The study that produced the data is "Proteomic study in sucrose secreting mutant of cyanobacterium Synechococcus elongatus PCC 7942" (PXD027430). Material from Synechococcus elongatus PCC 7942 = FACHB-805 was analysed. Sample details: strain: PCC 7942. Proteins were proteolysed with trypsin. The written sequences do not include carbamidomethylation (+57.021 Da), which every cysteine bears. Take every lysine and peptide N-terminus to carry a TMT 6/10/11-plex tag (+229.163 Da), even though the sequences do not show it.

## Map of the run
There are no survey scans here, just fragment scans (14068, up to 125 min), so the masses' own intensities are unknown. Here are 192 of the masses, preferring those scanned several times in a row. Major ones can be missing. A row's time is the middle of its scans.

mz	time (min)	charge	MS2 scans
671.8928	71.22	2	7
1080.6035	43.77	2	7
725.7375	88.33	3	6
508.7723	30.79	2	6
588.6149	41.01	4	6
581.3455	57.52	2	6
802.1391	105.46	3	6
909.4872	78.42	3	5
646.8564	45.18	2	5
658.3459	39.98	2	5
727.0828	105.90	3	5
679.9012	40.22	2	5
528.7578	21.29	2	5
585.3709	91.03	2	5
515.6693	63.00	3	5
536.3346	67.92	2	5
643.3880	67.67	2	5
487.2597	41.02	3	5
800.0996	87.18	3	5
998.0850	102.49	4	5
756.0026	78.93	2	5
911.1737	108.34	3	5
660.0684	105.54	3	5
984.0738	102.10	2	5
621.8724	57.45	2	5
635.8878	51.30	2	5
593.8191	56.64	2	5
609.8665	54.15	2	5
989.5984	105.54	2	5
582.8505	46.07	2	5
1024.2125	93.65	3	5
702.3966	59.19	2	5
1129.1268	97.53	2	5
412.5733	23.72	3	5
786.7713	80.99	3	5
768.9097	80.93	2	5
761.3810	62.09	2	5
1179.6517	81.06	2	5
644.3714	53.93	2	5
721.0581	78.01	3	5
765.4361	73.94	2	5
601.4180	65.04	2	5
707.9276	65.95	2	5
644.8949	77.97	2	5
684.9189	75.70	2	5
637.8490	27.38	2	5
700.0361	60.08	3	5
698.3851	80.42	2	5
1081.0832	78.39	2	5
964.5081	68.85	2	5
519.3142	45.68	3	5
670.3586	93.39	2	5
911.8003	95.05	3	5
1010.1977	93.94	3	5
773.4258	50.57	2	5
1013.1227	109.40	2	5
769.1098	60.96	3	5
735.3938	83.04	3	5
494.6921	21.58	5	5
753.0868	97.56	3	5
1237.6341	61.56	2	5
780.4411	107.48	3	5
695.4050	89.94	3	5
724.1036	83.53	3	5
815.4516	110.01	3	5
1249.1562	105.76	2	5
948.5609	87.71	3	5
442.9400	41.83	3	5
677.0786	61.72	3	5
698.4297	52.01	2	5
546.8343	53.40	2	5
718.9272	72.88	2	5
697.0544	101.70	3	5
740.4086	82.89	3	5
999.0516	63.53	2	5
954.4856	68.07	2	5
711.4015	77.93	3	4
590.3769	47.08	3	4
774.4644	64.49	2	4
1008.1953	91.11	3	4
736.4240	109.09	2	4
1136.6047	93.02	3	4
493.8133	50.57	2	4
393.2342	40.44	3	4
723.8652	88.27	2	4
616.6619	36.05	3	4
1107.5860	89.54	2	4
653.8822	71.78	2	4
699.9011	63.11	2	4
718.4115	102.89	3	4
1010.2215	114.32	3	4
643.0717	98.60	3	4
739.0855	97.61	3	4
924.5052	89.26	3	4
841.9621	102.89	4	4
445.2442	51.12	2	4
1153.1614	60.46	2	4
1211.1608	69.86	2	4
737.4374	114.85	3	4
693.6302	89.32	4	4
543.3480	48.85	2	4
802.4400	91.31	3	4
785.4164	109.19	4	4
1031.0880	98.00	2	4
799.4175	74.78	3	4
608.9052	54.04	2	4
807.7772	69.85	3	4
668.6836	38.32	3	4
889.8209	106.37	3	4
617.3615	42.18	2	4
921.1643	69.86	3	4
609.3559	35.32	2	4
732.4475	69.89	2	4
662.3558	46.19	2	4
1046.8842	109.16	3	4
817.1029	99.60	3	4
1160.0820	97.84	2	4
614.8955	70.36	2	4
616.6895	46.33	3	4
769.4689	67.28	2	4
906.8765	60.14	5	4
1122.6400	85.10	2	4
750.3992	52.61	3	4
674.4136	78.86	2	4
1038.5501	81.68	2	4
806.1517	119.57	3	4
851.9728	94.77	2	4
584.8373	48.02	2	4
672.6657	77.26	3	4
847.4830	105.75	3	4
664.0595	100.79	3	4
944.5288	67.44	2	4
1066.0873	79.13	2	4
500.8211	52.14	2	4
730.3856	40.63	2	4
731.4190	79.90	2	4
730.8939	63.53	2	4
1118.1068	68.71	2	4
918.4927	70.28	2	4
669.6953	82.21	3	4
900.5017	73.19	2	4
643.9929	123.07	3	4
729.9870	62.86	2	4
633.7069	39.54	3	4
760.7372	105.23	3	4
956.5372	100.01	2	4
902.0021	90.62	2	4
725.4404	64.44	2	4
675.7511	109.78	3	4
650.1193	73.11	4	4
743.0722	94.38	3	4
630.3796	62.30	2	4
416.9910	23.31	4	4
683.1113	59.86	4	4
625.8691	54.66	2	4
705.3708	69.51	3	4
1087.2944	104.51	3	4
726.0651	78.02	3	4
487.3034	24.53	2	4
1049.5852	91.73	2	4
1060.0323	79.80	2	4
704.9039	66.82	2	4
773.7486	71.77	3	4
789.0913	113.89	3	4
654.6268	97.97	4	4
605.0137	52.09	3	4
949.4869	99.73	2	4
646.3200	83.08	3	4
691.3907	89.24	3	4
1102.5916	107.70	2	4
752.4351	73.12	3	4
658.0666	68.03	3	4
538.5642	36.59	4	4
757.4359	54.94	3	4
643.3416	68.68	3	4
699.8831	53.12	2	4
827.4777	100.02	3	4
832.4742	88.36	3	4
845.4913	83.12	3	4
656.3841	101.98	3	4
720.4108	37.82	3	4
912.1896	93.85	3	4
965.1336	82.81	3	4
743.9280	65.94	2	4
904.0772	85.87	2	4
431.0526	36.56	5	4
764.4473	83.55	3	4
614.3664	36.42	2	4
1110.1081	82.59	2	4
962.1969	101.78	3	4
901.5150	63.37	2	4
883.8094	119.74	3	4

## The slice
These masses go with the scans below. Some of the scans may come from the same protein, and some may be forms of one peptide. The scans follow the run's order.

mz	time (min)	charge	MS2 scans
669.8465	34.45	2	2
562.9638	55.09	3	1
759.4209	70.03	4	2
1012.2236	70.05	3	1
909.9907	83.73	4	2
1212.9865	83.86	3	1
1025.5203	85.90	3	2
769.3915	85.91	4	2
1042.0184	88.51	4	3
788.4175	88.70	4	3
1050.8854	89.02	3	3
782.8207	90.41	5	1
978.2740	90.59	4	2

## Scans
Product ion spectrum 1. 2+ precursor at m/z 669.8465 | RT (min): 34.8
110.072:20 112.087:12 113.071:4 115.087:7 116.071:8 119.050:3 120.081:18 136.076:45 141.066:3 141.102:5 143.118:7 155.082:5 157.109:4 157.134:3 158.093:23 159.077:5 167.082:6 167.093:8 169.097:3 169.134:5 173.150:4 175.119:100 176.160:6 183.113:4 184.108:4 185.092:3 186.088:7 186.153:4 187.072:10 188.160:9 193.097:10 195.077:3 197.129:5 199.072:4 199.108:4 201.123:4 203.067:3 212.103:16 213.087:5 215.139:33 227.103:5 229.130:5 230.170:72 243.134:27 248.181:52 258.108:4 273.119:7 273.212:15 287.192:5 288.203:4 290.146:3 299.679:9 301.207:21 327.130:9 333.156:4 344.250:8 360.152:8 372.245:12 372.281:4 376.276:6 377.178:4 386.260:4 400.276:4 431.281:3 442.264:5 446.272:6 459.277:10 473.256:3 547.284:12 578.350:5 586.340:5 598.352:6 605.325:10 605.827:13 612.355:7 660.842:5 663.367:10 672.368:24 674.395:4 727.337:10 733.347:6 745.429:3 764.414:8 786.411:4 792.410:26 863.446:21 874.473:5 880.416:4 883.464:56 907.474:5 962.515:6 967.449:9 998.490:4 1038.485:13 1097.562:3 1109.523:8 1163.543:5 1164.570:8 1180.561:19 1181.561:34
Sequence: AASFGEAVSDR, confident
Protein: Uncharacterized protein (Synpcc7942_1397, Q31NE2)
What each peak is: 112.087 (immonium R-NH3) | 120.081 (immonium F) | 157.109 (y1-H2O+) | 158.093 (y1-NH3+) | 175.119 (y1+) | 230.170 (intact tag) | 258.108 (internal GEA) | 273.119 (y2-NH3+) | 273.212 (a1+) | 290.146 (y2+) | 301.207 (b1+) | 344.250 (a2+) | 360.152 (y3-NH3+) | 372.245 (b2+) | 377.178 (y3+) | 431.281 (a3+) | 459.277 (b3+) | 547.284 (y5+) | 660.842 (precursor-H2O++) | 663.367 (b5+) | 733.347 (y7+) | 764.414 (a6+) | 792.410 (b6+) | 863.446 (b7+) | 880.416 (y8+) | 962.515 (b8+) | 967.449 (y9+) | 1038.485 (y10+) | 1164.570 (b10+)

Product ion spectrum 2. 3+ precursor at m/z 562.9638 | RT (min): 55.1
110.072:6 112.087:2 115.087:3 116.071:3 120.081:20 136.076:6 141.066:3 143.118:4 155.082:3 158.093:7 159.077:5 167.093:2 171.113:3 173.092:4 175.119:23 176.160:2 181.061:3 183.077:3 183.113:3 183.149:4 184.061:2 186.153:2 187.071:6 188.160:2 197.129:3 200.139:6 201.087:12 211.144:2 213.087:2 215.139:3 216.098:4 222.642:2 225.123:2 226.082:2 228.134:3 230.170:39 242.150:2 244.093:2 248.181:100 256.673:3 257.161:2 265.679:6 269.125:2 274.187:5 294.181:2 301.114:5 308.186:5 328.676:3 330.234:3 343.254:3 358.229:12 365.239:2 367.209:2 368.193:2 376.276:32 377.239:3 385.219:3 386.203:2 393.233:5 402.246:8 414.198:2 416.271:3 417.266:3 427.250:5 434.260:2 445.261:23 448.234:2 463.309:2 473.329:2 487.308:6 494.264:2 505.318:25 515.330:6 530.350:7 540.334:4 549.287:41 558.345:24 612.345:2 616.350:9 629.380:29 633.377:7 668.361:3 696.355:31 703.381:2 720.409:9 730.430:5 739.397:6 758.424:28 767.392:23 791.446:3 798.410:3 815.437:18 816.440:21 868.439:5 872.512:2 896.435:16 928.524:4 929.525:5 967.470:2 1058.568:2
Sequence: FGDFAEASQEK, confident
Protein: Uncharacterized protein (Synpcc7942_1397, Q31NE2)
What each peak is: 120.081 (immonium F) | 230.170 (intact tag) | 308.186 (y3-H2O++) | 376.276 (y1+) | 377.239 (b1+) | 434.260 (b2+) | 487.308 (y2-H2O+) | 505.318 (y2+) | 549.287 (b3+) | 616.350 (y3-NH3+) | 633.377 (y3+) | 668.361 (a4+) | 696.355 (b4+) | 703.381 (y4-NH3+) | 720.409 (y4+) | 739.397 (a5+) | 767.392 (b5+) | 791.446 (y5+) | 868.439 (a6+) | 896.435 (b6+) | 967.470 (b7+)
Looks chimeric with: QSIAELGENIQVR, charge 3, m/z 562.65; its peaks: 175.119 (y1+) | 274.187 (y2+) | 402.246 (y3+) | 445.261 (b2+) | 515.330 (y4+) | 558.345 (b3+) | 629.380 (b4+) | 758.424 (b5+) | 815.437 (y7+) | 928.524 (b7+)

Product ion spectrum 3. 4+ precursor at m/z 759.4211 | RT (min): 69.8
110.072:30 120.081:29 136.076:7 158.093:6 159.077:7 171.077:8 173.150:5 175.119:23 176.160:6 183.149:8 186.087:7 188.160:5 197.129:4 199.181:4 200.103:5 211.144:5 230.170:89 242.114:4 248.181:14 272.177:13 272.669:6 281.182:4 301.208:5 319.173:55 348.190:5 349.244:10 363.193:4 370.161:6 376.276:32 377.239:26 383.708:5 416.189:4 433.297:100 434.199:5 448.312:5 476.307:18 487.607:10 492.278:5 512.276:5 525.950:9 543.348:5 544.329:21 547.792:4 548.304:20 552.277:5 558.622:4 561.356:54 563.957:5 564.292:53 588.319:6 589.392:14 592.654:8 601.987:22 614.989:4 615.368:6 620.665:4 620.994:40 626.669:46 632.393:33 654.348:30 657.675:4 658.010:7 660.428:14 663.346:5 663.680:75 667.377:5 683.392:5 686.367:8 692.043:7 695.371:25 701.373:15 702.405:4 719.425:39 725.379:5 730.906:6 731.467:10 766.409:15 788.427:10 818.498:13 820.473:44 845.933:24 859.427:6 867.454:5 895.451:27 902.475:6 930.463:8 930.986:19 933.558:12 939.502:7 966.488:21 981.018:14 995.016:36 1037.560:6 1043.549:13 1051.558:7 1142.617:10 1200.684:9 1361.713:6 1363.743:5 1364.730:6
Sequence: FGNFAEAHKDDLGQLLTSAQGK, confident
Protein: Uncharacterized protein (Synpcc7942_1397, Q31NE2)
What each peak is: 110.072 (immonium H) | 120.081 (immonium F) | 158.093 (internal GQ-CO) | 159.077 (internal SA) | 186.087 (internal GQ) | 200.103 (internal AQ) | 230.170 (intact tag) | 272.669 (y3-NH3++) | 281.182 (y3++) | 349.244 (a1+) | 376.276 (y1+) | 377.239 (b1+) | 433.297 (y2+) | 487.607 (b9+++) | 525.950 (b10+++) | 543.348 (y3-H2O+) | 544.329 (y3-NH3+) | 548.304 (b3+) | 552.277 (b8++) | 561.356 (y3+) | 564.292 (b11+++) | 588.319 (internal KDD) | 601.987 (b12+++) | 615.368 (y4-NH3+) | 620.994 (b13+++) | 632.393 (y4+) | 663.680 (b14+++) | 667.377 (a4+) | 695.371 (b4+) | 701.373 (b15+++) | 702.405 (y5-NH3+) | 719.425 (y5+) | 725.379 (internal HKDD) | 730.906 (b9++) | 766.409 (b5+) | 788.427 (b10++) | 820.473 (y6+) | 845.933 (b11++) | 867.454 (a6+) | 895.451 (b6+) | 902.475 (b12++) | 930.986 (b13++) | 933.558 (y7+) | 966.488 (b7+) | 995.016 (b14++) | 1051.558 (b15++)

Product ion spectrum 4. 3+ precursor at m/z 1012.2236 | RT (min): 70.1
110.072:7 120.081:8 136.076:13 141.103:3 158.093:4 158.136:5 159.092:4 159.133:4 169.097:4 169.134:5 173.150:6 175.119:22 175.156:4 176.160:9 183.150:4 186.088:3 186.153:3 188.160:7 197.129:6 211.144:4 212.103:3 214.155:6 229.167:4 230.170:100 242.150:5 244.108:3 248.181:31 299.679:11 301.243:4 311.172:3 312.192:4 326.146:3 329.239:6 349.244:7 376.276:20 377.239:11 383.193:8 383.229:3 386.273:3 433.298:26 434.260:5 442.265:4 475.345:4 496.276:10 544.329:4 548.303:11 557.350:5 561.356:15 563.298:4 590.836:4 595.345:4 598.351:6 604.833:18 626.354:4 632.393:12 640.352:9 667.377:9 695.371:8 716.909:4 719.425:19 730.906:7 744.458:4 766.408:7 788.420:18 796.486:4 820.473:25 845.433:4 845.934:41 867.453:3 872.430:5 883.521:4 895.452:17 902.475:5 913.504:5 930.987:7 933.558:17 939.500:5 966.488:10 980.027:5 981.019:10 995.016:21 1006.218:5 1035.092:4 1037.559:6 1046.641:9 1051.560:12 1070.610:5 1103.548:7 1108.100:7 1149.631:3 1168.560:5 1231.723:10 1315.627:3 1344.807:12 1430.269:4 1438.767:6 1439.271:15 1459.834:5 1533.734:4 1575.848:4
Same neutral mass as scan 3, in a different charge state and at about the same time. Recurring here: scan 3's b15++, y1+, y2+, y3+, y4+, y5+, y6+ and y7+.
Sequence: FGNFAEAHKDDLGQLLTSAQGK, confident
Protein: Uncharacterized protein (Synpcc7942_1397, Q31NE2)
What each peak is: 110.072 (immonium H) | 120.081 (immonium F) | 158.093 (internal GQ-CO) | 186.088 (internal GQ) | 214.155 (internal QL-CO) | 230.170 (intact tag) | 242.150 (internal QL) | 349.244 (a1+) | 376.276 (y1+) | 377.239 (b1+) | 433.298 (y2+) | 434.260 (b2+) | 544.329 (y3-NH3+) | 548.303 (b3+) | 561.356 (y3+) | 632.393 (y4+) | 667.377 (a4+) | 695.371 (b4+) | 719.425 (y5+) | 730.906 (b9++) | 766.408 (b5+) | 788.420 (b10++) | 820.473 (y6+) | 845.934 (b11++) | 867.453 (a6+) | 895.452 (b6+) | 902.475 (b12++) | 930.987 (b13++) | 933.558 (y7+) | 966.488 (b7+) | 995.016 (b14++) | 1006.218 (precursor-H2O+++) | 1035.092 (y15++) | 1046.641 (y8+) | 1051.560 (b15++) | 1070.610 (y16++) | 1103.548 (b8+) | 1108.100 (b16++) | 1231.723 (y10+) | 1344.807 (y11+) | 1459.834 (y12+)

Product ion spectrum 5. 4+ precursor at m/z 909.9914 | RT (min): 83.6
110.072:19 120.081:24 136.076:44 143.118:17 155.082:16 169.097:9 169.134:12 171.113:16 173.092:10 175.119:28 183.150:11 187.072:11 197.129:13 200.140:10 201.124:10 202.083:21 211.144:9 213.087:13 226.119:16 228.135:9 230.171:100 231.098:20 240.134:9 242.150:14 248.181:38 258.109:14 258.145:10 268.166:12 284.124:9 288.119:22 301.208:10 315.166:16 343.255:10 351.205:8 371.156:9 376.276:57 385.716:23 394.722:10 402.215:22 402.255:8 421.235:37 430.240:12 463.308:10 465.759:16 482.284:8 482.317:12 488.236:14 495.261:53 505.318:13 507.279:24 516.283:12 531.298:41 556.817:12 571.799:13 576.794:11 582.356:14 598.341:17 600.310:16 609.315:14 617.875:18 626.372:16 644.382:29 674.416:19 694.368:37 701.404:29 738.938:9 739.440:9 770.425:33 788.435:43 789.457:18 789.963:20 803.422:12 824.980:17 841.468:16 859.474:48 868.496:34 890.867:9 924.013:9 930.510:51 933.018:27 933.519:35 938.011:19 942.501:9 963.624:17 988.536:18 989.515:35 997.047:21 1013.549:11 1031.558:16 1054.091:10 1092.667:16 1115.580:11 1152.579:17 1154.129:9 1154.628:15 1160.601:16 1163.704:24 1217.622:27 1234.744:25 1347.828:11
Sequence: ATELGSAATEGLSNLQESATELAAETKEK, confident
Protein: Uncharacterized protein (Synpcc7942_1397, Q31NE2)
What each peak is: 230.171 (intact tag) | 240.134 (internal LGS-H2O) | 258.145 (internal LGS) | 288.119 (internal TEG) | 301.208 (b1+) | 315.166 (internal LSN) | 376.276 (y1+) | 402.255 (b2+) | 482.317 (y4++) | 505.318 (y2+) | 531.298 (b3+) | 582.356 (y6++) | 617.875 (y7++) | 626.372 (b4-H2O+) | 644.382 (b4+) | 674.416 (y8++) | 701.404 (b5+) | 738.938 (y9++) | 739.440 (y9++ 13C) | 770.425 (b6-H2O+) | 788.435 (b6+) | 789.457 (y10++) | 789.963 (y10++ 13C) | 824.980 (y11++) | 841.468 (b7-H2O+) | 859.474 (b7+) | 868.496 (y12++) | 924.013 (y13-H2O++) | 930.510 (b8+) | 933.018 (y13++) | 933.519 (y13++ 13C) | 963.624 (y4+) | 988.536 (y14-NH3++) | 997.047 (y14++) | 1013.549 (b9-H2O+) | 1031.558 (b9+) | 1092.667 (y5+) | 1154.129 (y17++) | 1154.628 (y17++ 13C) | 1160.601 (b10+) | 1163.704 (y6+) | 1217.622 (b11+) | 1234.744 (y7+) | 1347.828 (y8+)

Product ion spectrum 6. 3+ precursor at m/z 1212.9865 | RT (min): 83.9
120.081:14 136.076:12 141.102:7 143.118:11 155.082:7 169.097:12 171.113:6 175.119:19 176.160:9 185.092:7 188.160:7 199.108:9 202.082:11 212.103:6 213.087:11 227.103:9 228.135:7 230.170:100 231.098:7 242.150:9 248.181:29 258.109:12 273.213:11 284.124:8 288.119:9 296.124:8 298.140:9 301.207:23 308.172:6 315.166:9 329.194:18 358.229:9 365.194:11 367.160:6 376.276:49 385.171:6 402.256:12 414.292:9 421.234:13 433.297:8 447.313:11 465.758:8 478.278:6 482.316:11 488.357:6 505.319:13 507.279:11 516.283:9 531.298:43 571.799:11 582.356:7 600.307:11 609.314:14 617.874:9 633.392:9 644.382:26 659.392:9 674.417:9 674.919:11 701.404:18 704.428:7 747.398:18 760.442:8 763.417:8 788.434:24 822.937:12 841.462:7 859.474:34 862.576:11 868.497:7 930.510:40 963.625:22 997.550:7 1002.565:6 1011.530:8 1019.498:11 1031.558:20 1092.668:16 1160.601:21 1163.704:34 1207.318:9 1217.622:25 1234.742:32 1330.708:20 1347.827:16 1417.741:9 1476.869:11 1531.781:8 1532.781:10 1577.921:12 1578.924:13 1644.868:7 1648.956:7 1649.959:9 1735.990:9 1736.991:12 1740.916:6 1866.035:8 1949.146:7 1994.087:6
Same neutral mass as scan 5, in a different charge state and at about the same time. Shared peaks include that scan's y5+, y6+, y6++, y7+, y7++, y8+, y8++ and y12++.
Sequence: ATELGSAATEGLSNLQESATELAAETKEK, confident
Protein: Uncharacterized protein (Synpcc7942_1397, Q31NE2)
What each peak is: 143.118 (internal LG-CO) | 171.113 (internal LG) | 202.082 (internal SN) | 213.087 (internal TE-H2O) | 228.135 (internal NL) | 230.170 (intact tag) | 231.098 (internal TE) | 242.150 (internal LQ) | 258.109 (internal QE) | 273.213 (a1+) | 288.119 (internal TEG) | 301.207 (b1+) | 315.166 (internal LSN) | 376.276 (y1+) | 402.256 (b2+) | 482.316 (y4++) | 505.319 (y2+) | 531.298 (b3+) | 582.356 (y6++) | 617.874 (y7++) | 644.382 (b4+) | 659.392 (internal AETK) | 674.417 (y8++) | 674.919 (y8++ 13C) | 701.404 (b5+) | 760.442 (a6+) | 788.434 (b6+) | 841.462 (b7-H2O+) | 859.474 (b7+) | 862.576 (y3+) | 868.497 (y12++) | 930.510 (b8+) | 963.625 (y4+) | 1031.558 (b9+) | 1092.668 (y5+) | 1160.601 (b10+) | 1163.704 (y6+) | 1207.318 (precursor-NH3+++) | 1217.622 (b11+) | 1234.742 (y7+) | 1330.708 (b12+) | 1347.827 (y8+) | 1417.741 (b13+) | 1476.869 (y9+) | 1531.781 (b14+) | 1532.781 (b14+ 13C) | 1577.921 (y10+) | 1578.924 (y10+ 13C) | 1644.868 (b15+) | 1648.956 (y11+) | 1649.959 (y11+ 13C) | 1735.990 (y12+) | 1736.991 (y12+ 13C)

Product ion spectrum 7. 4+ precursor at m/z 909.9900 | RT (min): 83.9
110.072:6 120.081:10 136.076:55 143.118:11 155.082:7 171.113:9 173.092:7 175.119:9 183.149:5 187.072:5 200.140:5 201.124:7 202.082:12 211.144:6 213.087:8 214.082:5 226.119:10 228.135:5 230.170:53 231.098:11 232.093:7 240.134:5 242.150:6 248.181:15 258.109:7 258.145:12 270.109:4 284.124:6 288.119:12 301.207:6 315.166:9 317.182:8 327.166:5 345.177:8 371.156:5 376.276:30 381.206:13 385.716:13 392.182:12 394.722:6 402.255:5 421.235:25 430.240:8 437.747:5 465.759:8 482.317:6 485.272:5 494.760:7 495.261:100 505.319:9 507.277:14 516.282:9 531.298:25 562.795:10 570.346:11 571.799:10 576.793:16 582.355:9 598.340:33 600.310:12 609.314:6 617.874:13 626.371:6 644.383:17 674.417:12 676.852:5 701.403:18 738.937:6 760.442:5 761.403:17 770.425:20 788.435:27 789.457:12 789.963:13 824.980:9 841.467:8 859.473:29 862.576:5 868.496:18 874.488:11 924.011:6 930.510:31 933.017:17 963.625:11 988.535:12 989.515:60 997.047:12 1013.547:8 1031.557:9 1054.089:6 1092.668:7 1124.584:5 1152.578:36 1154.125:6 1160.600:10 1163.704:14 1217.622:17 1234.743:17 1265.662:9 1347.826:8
Same precursor as scan 5 and at about the same time. Recurring here: scan 5's y8++, y9++, y10++, y11++, y12++, y13++, y14++ and y17++.
Sequence: ATELGSAATEGLSNLQESATELAAETKEK, confident
Protein: Uncharacterized protein (Synpcc7942_1397, Q31NE2)
What each peak is: 230.170 (intact tag) | 240.134 (internal LGS-H2O) | 258.145 (internal LGS) | 270.109 (internal TEG-H2O) | 288.119 (internal TEG) | 301.207 (b1+) | 315.166 (internal LSN) | 376.276 (y1+) | 402.255 (b2+) | 482.317 (y4++) | 505.319 (y2+) | 531.298 (b3+) | 582.355 (y6++) | 617.874 (y7++) | 626.371 (b4-H2O+) | 644.383 (b4+) | 674.417 (y8++) | 701.403 (b5+) | 738.937 (y9++) | 760.442 (a6+) | 770.425 (b6-H2O+) | 788.435 (b6+) | 789.457 (y10++) | 789.963 (y10++ 13C) | 824.980 (y11++) | 841.467 (b7-H2O+) | 859.473 (b7+) | 862.576 (y3+) | 868.496 (y12++) | 924.011 (y13-H2O++) | 930.510 (b8+) | 933.017 (y13++) | 963.625 (y4+) | 988.535 (y14-NH3++) | 997.047 (y14++) | 1013.547 (b9-H2O+) | 1031.557 (b9+) | 1092.668 (y5+) | 1154.125 (y17++) | 1160.600 (b10+) | 1163.704 (y6+) | 1217.622 (b11+) | 1234.743 (y7+) | 1347.826 (y8+)

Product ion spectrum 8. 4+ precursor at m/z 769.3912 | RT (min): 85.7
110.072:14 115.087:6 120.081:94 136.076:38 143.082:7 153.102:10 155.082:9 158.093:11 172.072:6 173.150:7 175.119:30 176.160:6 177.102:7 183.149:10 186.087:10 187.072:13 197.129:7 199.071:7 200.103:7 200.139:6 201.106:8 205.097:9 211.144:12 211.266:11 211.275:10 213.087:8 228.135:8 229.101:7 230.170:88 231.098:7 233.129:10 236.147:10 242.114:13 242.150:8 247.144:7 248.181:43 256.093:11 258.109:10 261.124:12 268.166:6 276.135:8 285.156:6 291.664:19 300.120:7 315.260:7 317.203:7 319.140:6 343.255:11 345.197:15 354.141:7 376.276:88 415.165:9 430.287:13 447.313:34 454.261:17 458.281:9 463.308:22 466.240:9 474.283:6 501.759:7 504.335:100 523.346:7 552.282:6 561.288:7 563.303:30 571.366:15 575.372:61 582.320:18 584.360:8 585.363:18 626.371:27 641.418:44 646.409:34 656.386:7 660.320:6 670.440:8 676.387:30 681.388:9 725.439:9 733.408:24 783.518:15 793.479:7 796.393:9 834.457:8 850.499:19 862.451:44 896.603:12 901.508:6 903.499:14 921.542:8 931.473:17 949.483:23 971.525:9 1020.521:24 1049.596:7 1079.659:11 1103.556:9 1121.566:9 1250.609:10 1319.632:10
Sequence: FGELGESATESFGNLQEGAAGFAAGAK, confident
Protein: Uncharacterized protein (Synpcc7942_1397, Q31NE2)
What each peak is: 115.087 (internal AA-CO) | 120.081 (immonium F) | 143.082 (internal AA) | 172.072 (internal GN) | 177.102 (internal FG-CO) | 187.072 (internal GE) | 200.103 (internal GAA) | 200.139 (internal NL-CO) | 205.097 (internal FG) | 213.087 (internal TE-H2O) | 228.135 (internal NL) | 230.170 (intact tag) | 231.098 (internal TE) | 242.150 (internal LQ) | 258.109 (internal QE) | 276.135 (internal AGF) | 285.156 (internal GNL) | 319.140 (internal FGN) | 376.276 (y1+) | 430.287 (y2-NH3+) | 447.313 (y2+) | 504.335 (y3+) | 563.303 (b3+) | 575.372 (y4+) | 646.409 (y5+) | 676.387 (b4+) | 733.408 (b5+) | 793.479 (y6+) | 834.457 (a6+) | 850.499 (y7+) | 862.451 (b6+) | 921.542 (y8+) | 931.473 (b7-H2O+) | 949.483 (b7+) | 1020.521 (b8+) | 1049.596 (y10+) | 1103.556 (b9-H2O+) | 1121.566 (b9+) | 1250.609 (b10+) | 1319.632 (b11-H2O+)

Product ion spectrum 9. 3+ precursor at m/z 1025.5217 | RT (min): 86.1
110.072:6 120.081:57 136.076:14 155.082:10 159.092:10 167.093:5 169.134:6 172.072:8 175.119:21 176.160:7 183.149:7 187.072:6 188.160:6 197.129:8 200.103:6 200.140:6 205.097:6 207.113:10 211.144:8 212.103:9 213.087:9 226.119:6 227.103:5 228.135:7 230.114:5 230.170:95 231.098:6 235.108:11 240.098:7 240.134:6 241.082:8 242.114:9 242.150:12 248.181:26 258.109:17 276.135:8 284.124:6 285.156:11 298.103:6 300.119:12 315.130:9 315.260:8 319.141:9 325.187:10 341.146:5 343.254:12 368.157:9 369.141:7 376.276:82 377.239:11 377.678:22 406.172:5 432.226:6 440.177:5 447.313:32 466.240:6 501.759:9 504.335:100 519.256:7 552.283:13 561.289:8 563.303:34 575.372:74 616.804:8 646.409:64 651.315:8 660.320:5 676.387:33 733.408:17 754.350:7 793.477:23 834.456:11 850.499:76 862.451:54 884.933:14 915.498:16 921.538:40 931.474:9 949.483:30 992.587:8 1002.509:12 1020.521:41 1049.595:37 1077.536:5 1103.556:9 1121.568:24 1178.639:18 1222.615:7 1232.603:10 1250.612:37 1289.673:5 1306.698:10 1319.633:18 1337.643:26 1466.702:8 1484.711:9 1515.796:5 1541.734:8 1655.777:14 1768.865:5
Same neutral mass as scan 8, at another charge and at about the same time. The peaks in common include scan 8's y2+, y3+, y4+, y5+, y6+, y7+, y8+ and y10+.
Sequence: FGELGESATESFGNLQEGAAGFAAGAK, confident
Protein: Uncharacterized protein (Synpcc7942_1397, Q31NE2)
What each peak is: 120.081 (immonium F) | 172.072 (internal GN) | 187.072 (internal GE) | 200.103 (internal GAA) | 200.140 (internal NL-CO) | 205.097 (internal FG) | 207.113 (internal SF-CO) | 213.087 (internal TE-H2O) | 228.135 (internal NL) | 230.114 (internal QE-CO) | 230.170 (intact tag) | 231.098 (internal TE) | 235.108 (internal SF) | 240.098 (internal QE-H2O) | 242.150 (internal LQ) | 258.109 (internal QE) | 276.135 (internal AGF) | 285.156 (internal GNL) | 315.130 (internal QEG) | 319.141 (internal FGN) | 376.276 (y1+) | 377.239 (b1+) | 406.172 (internal SFGN) | 432.226 (internal FGNL) | 447.313 (y2+) | 504.335 (y3+) | 563.303 (b3+) | 575.372 (y4+) | 646.409 (y5+) | 676.387 (b4+) | 733.408 (b5+) | 793.477 (y6+) | 834.456 (a6+) | 850.499 (y7+) | 862.451 (b6+) | 921.538 (y8+) | 931.474 (b7-H2O+) | 949.483 (b7+) | 1002.509 (b8-H2O+) | 1020.521 (b8+) | 1049.595 (y10+) | 1103.556 (b9-H2O+) | 1121.568 (b9+) | 1178.639 (y11+) | 1222.615 (a10+) | 1232.603 (b10-H2O+) | 1250.612 (b10+) | 1289.673 (y12-NH3+) | 1306.698 (y12+) | 1319.633 (b11-H2O+) | 1337.643 (b11+) | 1466.702 (b12-H2O+) | 1484.711 (b12+) | 1541.734 (b13+) | 1655.777 (b14+) | 1768.865 (b15+)

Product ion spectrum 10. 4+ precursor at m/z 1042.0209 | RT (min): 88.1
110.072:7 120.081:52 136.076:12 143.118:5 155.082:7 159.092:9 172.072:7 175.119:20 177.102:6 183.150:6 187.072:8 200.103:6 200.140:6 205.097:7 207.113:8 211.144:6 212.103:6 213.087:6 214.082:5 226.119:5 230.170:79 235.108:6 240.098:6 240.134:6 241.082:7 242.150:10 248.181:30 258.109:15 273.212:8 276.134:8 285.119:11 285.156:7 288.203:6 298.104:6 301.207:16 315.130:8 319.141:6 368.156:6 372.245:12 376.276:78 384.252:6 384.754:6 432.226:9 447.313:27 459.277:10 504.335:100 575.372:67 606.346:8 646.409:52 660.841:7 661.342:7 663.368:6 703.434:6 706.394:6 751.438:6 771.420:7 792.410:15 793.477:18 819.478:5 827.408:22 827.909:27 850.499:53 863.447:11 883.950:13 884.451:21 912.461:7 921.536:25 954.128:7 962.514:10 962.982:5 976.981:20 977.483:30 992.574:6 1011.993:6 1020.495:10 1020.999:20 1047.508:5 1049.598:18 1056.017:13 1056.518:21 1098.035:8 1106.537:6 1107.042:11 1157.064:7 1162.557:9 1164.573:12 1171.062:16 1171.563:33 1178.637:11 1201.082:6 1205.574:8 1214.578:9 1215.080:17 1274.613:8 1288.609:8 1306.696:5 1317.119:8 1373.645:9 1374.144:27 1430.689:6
Against scan 9, the neutral mass is about 1090.51 Da heavier. Shared peaks include scan 9's y4+, y5+, y6+, y7+, y8+, y10+, y11+ and y12+.
Sequence: AASFGEAVSDRFGELGESATESFGNLQEGAAGFAAGAK, confident
Protein: Uncharacterized protein (Synpcc7942_1397, Q31NE2)
What each peak is: 120.081 (immonium F) | 172.072 (internal GN) | 177.102 (internal FG-CO) | 187.072 (internal GE) | 200.103 (internal GAA) | 205.097 (internal FG) | 207.113 (internal SF-CO) | 230.170 (intact tag) | 235.108 (internal SF) | 240.098 (internal QE-H2O) | 242.150 (internal LQ) | 258.109 (internal QE) | 273.212 (a1+) | 276.134 (internal AGF) | 285.156 (internal GNL) | 301.207 (b1+) | 315.130 (internal QEG) | 319.141 (internal FGN) | 372.245 (b2+) | 376.276 (y1+) | 432.226 (internal FGNL) | 447.313 (y2+) | 459.277 (b3+) | 504.335 (y3+) | 575.372 (y4+) | 606.346 (b4+) | 646.409 (y5+) | 660.841 (b11++) | 661.342 (b11++ 13C) | 663.368 (b5+) | 792.410 (b6+) | 793.477 (y6+) | 827.408 (b14++) | 827.909 (b14++ 13C) | 850.499 (y7+) | 863.447 (b7+) | 883.950 (b15++) | 884.451 (b15++ 13C) | 912.461 (b16++) | 921.536 (y8+) | 962.514 (b8+) | 976.981 (b17++) | 977.483 (b17++ 13C) | 992.574 (y9+) | 1011.993 (b18-NH3++) | 1020.495 (b18++) | 1020.999 (b18++ 13C) | 1047.508 (b19-NH3++) | 1049.598 (y10+) | 1056.017 (b19++) | 1056.518 (b19++ 13C) | 1098.035 (b20-NH3++) | 1106.537 (b20++) | 1107.042 (b20++ 13C) | 1162.557 (b21-NH3++) | 1164.573 (b10+) | 1171.062 (b21++) | 1171.563 (b21++ 13C) | 1178.637 (y11+) | 1205.574 (b22-H2O++) | 1214.578 (b22++) | 1215.080 (b22++ 13C) | 1306.696 (y12+) | 1373.645 (b25++) | 1374.144 (b25++ 13C)

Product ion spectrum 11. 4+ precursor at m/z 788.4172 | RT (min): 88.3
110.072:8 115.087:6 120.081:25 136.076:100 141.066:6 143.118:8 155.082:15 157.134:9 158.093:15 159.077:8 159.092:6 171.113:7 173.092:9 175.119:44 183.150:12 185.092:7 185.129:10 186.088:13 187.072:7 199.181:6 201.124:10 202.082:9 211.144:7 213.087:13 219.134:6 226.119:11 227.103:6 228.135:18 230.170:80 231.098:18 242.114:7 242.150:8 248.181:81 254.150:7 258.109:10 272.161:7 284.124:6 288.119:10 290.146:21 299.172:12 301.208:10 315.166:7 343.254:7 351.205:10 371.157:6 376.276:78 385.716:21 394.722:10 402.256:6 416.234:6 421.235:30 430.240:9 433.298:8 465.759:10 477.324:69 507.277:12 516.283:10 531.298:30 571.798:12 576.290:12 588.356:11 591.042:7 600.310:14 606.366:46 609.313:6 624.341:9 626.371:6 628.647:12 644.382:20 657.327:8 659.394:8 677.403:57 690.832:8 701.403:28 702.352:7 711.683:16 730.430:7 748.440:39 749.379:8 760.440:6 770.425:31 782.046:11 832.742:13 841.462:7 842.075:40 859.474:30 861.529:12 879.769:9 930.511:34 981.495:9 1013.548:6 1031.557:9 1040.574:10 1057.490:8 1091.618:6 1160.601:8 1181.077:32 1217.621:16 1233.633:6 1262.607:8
Relative to scan 7, this peptide measures about 486.29 Da lighter. Shared peaks include that scan's b4+, b5+, b7+, b8+, b9+, b10+, b11+ and y1+. Shifted by that mass: that scan's y4+ to 477.324 (y2+ here), y5+ to 606.366 (y3+ here), y6+ to 677.403 (y4+ here), y7+ to 748.440 (y5+ here), y8+ to 861.529 (y6+ here).
Sequence: ATELGSAATEGLSNLQESATELAAETK, confident
Protein: Uncharacterized protein (Synpcc7942_1397, Q31NE2)
What each peak is: 230.170 (intact tag) | 288.119 (internal TEG) | 301.208 (b1+) | 315.166 (internal LSN) | 376.276 (y1+) | 402.256 (b2+) | 477.324 (y2+) | 531.298 (b3+) | 588.356 (y3-H2O+) | 606.366 (y3+) | 626.371 (b4-H2O+) | 644.382 (b4+) | 659.394 (y4-H2O+) | 677.403 (y4+) | 701.403 (b5+) | 730.430 (y5-H2O+) | 748.440 (y5+) | 770.425 (b6-H2O+) | 841.462 (b7-H2O+) | 859.474 (b7+) | 861.529 (y6+) | 930.511 (b8+) | 1013.548 (b9-H2O+) | 1031.557 (b9+) | 1091.618 (y8+) | 1160.601 (b10+) | 1217.621 (b11+)

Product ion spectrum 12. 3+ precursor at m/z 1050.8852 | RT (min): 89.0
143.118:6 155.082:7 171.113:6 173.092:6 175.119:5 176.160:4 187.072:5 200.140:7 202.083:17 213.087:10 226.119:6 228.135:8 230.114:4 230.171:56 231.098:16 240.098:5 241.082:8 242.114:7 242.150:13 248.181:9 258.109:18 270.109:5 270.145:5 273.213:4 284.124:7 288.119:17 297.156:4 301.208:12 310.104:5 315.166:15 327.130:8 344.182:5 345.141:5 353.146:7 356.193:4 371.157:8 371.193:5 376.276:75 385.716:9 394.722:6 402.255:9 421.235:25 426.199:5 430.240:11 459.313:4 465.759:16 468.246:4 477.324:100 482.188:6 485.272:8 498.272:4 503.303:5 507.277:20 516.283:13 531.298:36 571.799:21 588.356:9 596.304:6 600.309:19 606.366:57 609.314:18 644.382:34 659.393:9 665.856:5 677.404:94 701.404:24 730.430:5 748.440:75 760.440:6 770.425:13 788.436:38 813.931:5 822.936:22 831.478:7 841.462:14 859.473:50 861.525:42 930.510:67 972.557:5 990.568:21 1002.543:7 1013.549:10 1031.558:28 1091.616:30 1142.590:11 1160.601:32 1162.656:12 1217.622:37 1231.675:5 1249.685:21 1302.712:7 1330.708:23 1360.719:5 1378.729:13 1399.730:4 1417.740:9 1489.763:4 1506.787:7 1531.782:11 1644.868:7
The same neutral mass as scan 11, at another charge. Recurring here: scan 11's b11+, y1+, y2+, y3+, y4+, y5+, y6+ and y8+.
Sequence: ATELGSAATEGLSNLQESATELAAETK, confident
Protein: Uncharacterized protein (Synpcc7942_1397, Q31NE2)
What each peak is: 143.118 (internal LG-CO) | 155.082 (internal AT-H2O) | 171.113 (internal LG) | 173.092 (internal AT) | 187.072 (internal EG) | 200.140 (internal NL-CO) | 202.083 (internal SN) | 213.087 (internal TE-H2O) | 228.135 (internal NL) | 230.114 (internal SAA) | 230.171 (intact tag) | 231.098 (internal TE) | 240.098 (internal QE-H2O) | 242.150 (internal LQ) | 258.109 (internal QE) | 270.109 (internal TEG-H2O) | 273.213 (a1+) | 288.119 (internal TEG) | 297.156 (internal LSN-H2O) | 301.208 (b1+) | 315.166 (internal LSN) | 327.130 (internal QES-H2O) | 344.182 (internal TEL) | 345.141 (internal QES) | 356.193 (internal NLQ) | 371.193 (internal LQE) | 376.276 (y1+) | 402.255 (b2+) | 459.313 (y2-H2O+) | 477.324 (y2+) | 503.303 (a3+) | 531.298 (b3+) | 588.356 (y3-H2O+) | 606.366 (y3+) | 644.382 (b4+) | 659.393 (y4-H2O+) | 677.404 (y4+) | 701.404 (b5+) | 730.430 (y5-H2O+) | 748.440 (y5+) | 760.440 (a6+) | 770.425 (b6-H2O+) | 788.436 (b6+) | 831.478 (a7+) | 841.462 (b7-H2O+) | 859.473 (b7+) | 861.525 (y6+) | 930.510 (b8+) | 972.557 (y7-H2O+) | 990.568 (y7+) | 1013.549 (b9-H2O+) | 1031.558 (b9+) | 1091.616 (y8+) | 1142.590 (b10-H2O+) | 1160.601 (b10+) | 1162.656 (y9+) | 1217.622 (b11+) | 1231.675 (y10-H2O+) | 1249.685 (y10+) | 1302.712 (a12+) | 1330.708 (b12+) | 1360.719 (y11-H2O+) | 1378.729 (y11+) | 1399.730 (b13-H2O+) | 1417.740 (b13+) | 1489.763 (y12-NH3+) | 1506.787 (y12+) | 1531.782 (b14+) | 1644.868 (b15+)

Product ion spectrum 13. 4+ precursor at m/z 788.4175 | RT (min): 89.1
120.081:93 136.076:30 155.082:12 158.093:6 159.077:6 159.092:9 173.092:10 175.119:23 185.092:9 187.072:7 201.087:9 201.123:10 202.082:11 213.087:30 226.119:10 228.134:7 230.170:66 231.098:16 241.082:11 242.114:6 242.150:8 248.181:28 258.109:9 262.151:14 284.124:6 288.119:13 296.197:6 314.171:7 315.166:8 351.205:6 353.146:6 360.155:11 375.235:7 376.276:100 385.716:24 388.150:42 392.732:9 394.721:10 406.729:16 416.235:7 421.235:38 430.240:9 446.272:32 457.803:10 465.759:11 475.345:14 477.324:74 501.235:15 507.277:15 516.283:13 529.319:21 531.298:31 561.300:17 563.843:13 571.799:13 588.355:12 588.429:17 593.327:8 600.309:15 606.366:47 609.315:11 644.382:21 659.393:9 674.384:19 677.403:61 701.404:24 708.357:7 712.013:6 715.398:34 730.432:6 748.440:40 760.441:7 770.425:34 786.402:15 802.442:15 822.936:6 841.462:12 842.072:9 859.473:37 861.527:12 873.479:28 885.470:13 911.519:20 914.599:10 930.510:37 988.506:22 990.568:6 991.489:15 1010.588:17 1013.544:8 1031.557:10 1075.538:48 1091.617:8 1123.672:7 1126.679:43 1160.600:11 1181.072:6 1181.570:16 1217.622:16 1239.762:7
The same precursor as scan 11. Recurring here: scan 11's b11+, y1+, y2+, y3+, y4+, y5+, y6+ and y8+.
Sequence: ATELGSAATEGLSNLQESATELAAETK, confident
Protein: Uncharacterized protein (Synpcc7942_1397, Q31NE2)
What each peak is: 230.170 (intact tag) | 288.119 (internal TEG) | 314.171 (internal ELA) | 315.166 (internal LSN) | 376.276 (y1+) | 477.324 (y2+) | 531.298 (b3+) | 588.355 (y3-H2O+) | 606.366 (y3+) | 644.382 (b4+) | 659.393 (y4-H2O+) | 677.403 (y4+) | 701.404 (b5+) | 730.432 (y5-H2O+) | 748.440 (y5+) | 770.425 (b6-H2O+) | 841.462 (b7-H2O+) | 859.473 (b7+) | 861.527 (y6+) | 930.510 (b8+) | 990.568 (y7+) | 1013.544 (b9-H2O+) | 1031.557 (b9+) | 1091.617 (y8+) | 1160.600 (b10+) | 1217.622 (b11+)

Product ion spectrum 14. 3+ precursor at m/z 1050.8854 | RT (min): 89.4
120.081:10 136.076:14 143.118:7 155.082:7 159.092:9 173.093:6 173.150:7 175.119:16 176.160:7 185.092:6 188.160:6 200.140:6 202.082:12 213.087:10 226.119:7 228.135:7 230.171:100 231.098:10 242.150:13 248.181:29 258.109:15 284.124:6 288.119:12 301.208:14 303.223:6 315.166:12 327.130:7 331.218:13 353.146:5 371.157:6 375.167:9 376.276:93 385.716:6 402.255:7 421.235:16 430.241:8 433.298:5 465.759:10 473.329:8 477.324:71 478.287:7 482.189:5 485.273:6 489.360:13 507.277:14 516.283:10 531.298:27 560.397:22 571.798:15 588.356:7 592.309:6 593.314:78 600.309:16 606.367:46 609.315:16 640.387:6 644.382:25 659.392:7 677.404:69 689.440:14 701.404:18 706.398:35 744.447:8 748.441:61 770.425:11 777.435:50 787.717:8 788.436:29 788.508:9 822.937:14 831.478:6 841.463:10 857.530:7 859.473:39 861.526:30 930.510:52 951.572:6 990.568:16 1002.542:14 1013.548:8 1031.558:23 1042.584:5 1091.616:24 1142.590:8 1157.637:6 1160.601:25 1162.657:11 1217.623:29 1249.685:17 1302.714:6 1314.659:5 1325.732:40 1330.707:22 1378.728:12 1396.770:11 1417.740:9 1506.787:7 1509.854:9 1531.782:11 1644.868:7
Same precursor as scan 12 and at about the same time. Recurring here: that scan's y5+, y6+, y7+, y8+, y9+, y10+, y11+ and y12+.
Sequence: ATELGSAATEGLSNLQESATELAAETK, confident
Protein: Uncharacterized protein (Synpcc7942_1397, Q31NE2)
What each peak is: 155.082 (internal AT-H2O) | 173.093 (internal AT) | 200.140 (internal NL-CO) | 202.082 (internal SN) | 213.087 (internal TE-H2O) | 228.135 (internal NL) | 230.171 (intact tag) | 231.098 (internal TE) | 242.150 (internal LQ) | 258.109 (internal QE) | 288.119 (internal TEG) | 301.208 (b1+) | 315.166 (internal LSN) | 376.276 (y1+) | 402.255 (b2+) | 477.324 (y2+) | 531.298 (b3+) | 588.356 (y3-H2O+) | 606.367 (y3+) | 644.382 (b4+) | 659.392 (y4-H2O+) | 677.404 (y4+) | 701.404 (b5+) | 748.441 (y5+) | 770.425 (b6-H2O+) | 788.436 (b6+) | 831.478 (a7+) | 841.463 (b7-H2O+) | 859.473 (b7+) | 861.526 (y6+) | 930.510 (b8+) | 990.568 (y7+) | 1013.548 (b9-H2O+) | 1031.558 (b9+) | 1091.616 (y8+) | 1142.590 (b10-H2O+) | 1160.601 (b10+) | 1162.657 (y9+) | 1217.623 (b11+) | 1249.685 (y10+) | 1302.714 (a12+) | 1330.707 (b12+) | 1378.728 (y11+) | 1417.740 (b13+) | 1506.787 (y12+) | 1531.782 (b14+) | 1644.868 (b15+)

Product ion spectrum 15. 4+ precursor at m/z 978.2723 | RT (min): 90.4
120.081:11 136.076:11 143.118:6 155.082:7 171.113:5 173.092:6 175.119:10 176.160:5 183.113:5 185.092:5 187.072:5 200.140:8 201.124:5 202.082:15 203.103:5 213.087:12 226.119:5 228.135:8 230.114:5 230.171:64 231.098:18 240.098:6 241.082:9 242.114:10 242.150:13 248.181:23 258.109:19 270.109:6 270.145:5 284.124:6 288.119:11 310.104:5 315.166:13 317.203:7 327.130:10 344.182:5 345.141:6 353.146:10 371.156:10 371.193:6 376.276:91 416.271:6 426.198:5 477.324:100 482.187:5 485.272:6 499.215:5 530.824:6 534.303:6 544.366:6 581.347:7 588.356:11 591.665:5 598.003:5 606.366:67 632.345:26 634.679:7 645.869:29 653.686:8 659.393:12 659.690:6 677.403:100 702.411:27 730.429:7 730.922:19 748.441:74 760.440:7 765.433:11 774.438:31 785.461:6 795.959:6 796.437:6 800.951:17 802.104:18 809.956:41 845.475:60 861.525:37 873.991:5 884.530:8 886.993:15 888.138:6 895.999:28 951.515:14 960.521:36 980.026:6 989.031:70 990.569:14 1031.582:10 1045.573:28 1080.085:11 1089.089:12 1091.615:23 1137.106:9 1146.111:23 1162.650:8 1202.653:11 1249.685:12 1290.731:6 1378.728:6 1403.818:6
Against scan 13, the neutral mass is about 759.42 Da heavier. Shared peaks include that scan's y1+, y2+, y3+, y4+, y5+, y6+, y7+ and y8+. Moved by the same mass: scan 13's b3+ to 1290.731 (b8+ here), b4+ to 1403.818 (b9+ here).
Sequence: SVTDKATELGSAATEGLSNLQESATELAAETK, confident
Protein: Uncharacterized protein (Synpcc7942_1397, Q31NE2)
What each peak is: 143.118 (internal LG-CO) | 155.082 (internal AT-H2O) | 171.113 (internal LG) | 173.092 (internal AT) | 183.113 (internal VT-H2O) | 187.072 (internal EG) | 200.140 (internal NL-CO) | 201.124 (internal VT) | 202.082 (internal SN) | 203.103 (internal TE-CO) | 213.087 (internal TE-H2O) | 228.135 (internal NL) | 230.114 (internal SAA) | 230.171 (intact tag) | 231.098 (internal TE) | 240.098 (internal QE-H2O) | 242.150 (internal LQ) | 258.109 (internal QE) | 270.109 (internal TEG-H2O) | 288.119 (internal TEG) | 315.166 (internal LSN) | 317.203 (b1+) | 327.130 (internal QES-H2O) | 344.182 (internal TEL) | 345.141 (internal QES) | 371.193 (internal LQE) | 376.276 (y1+) | 416.271 (b2+) | 477.324 (y2+) | 530.824 (b6++) | 581.347 (b7++) | 588.356 (y3-H2O+) | 606.366 (y3+) | 632.345 (b4+) | 645.869 (b8++) | 659.393 (y4-H2O+) | 677.403 (y4+) | 702.411 (b9++) | 730.429 (y5-H2O+) | 730.922 (b10++) | 748.441 (y5+) | 765.433 (b11-H2O++) | 774.438 (b11++) | 800.951 (b12-H2O++) | 809.956 (b12++) | 845.475 (b13++) | 861.525 (y6+) | 886.993 (b14-H2O++) | 895.999 (b14++) | 951.515 (b15-H2O++) | 960.521 (b15++) | 980.026 (b16-H2O++) | 989.031 (b16++) | 990.569 (y7+) | 1045.573 (b17++) | 1080.085 (b18-H2O++) | 1089.089 (b18++) | 1091.615 (y8+) | 1137.106 (b19-H2O++) | 1146.111 (b19++) | 1162.650 (y9+) | 1202.653 (b20++) | 1249.685 (y10+) | 1290.731 (b8+) | 1378.728 (y11+) | 1403.818 (b9+)

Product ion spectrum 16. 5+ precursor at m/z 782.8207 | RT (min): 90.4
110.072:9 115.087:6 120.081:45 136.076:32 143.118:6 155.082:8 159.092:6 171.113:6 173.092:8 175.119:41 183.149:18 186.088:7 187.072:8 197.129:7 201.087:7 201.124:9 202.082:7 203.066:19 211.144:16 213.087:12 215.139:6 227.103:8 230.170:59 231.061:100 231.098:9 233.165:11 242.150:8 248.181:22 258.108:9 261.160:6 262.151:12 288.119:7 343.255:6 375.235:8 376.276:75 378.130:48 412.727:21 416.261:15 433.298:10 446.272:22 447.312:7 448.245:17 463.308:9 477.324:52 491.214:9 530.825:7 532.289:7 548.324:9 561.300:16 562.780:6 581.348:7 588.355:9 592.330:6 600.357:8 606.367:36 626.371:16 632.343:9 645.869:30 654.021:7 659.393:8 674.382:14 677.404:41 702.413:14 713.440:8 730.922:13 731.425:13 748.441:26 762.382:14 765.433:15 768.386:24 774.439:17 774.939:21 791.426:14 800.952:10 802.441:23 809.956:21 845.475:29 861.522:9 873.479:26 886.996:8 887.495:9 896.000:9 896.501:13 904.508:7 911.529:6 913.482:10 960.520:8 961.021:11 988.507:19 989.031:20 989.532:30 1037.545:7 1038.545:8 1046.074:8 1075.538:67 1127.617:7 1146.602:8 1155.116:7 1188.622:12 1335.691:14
Same neutral mass as scan 15, at another charge and at about the same time. Shared peaks include scan 15's b15++, b16++, y1+, y2+, y3+, y4+, y5+ and y6+.
Sequence: SVTDKATELGSAATEGLSNLQESATELAAETK, confident
Protein: Uncharacterized protein (Synpcc7942_1397, Q31NE2)
What each peak is: 230.170 (intact tag) | 288.119 (internal TEG) | 376.276 (y1+) | 477.324 (y2+) | 530.825 (b6++) | 581.348 (b7++) | 588.355 (y3-H2O+) | 606.367 (y3+) | 632.343 (b4+) | 645.869 (b8++) | 659.393 (y4-H2O+) | 677.404 (y4+) | 702.413 (b9++) | 730.922 (b10++) | 731.425 (b10++ 13C) | 748.441 (y5+) | 765.433 (b11-H2O++) | 774.439 (b11++) | 774.939 (b11++ 13C) | 800.952 (b12-H2O++) | 809.956 (b12++) | 845.475 (b13++) | 861.522 (y6+) | 886.996 (b14-H2O++) | 887.495 (b14-H2O++ 13C) | 896.000 (b14++) | 896.501 (b14++ 13C) | 960.520 (b15++) | 961.021 (b15++ 13C) | 989.031 (b16++) | 989.532 (b16++ 13C) | 1146.602 (y20++)
Looks chimeric with: QAYAQLYELGFTSLPYPR, charge 3, m/z 782.75; its peaks: 175.119 (y1+) | 532.289 (y4+) | 592.330 (b3+) | 791.426 (b5+) | 904.508 (b6+) | 1037.545 (y9+)

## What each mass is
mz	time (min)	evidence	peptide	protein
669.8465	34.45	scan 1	AASFGEAVSDR	Uncharacterized protein (Q31NE2)
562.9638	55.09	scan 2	FGDFAEASQEK	Uncharacterized protein (Q31NE2)
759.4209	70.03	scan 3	FGNFAEAHKDDLGQLLTSAQGK	Uncharacterized protein (Q31NE2)
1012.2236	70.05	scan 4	FGNFAEAHKDDLGQLLTSAQGK	Uncharacterized protein (Q31NE2)
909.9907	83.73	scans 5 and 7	ATELGSAATEGLSNLQESATELAAETKEK	Uncharacterized protein (Q31NE2)
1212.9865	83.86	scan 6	ATELGSAATEGLSNLQESATELAAETKEK	Uncharacterized protein (Q31NE2)
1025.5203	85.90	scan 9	FGELGESATESFGNLQEGAAGFAAGAK	Uncharacterized protein (Q31NE2)
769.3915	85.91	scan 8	FGELGESATESFGNLQEGAAGFAAGAK	Uncharacterized protein (Q31NE2)
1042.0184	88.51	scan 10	AASFGEAVSDRFGELGESATESFGNLQEGAAGFAAGAK	Uncharacterized protein (Q31NE2)
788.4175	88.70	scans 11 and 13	ATELGSAATEGLSNLQESATELAAETK	Uncharacterized protein (Q31NE2)
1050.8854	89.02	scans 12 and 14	ATELGSAATEGLSNLQESATELAAETK	Uncharacterized protein (Q31NE2)
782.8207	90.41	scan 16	SVTDKATELGSAATEGLSNLQESATELAAETK	Uncharacterized protein (Q31NE2)
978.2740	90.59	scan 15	SVTDKATELGSAATEGLSNLQESATELAAETK	Uncharacterized protein (Q31NE2)

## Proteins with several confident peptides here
- Scans 1, 2, 3, 4, 5, 6, 7, 8, 9, 10, 11, 12, 13, 14, 15 and 16: 8 peptides of Uncharacterized protein (Synpcc7942_1397, Q31NE2). These scans cover residues 53-146 and 149-159 of its 442 residues.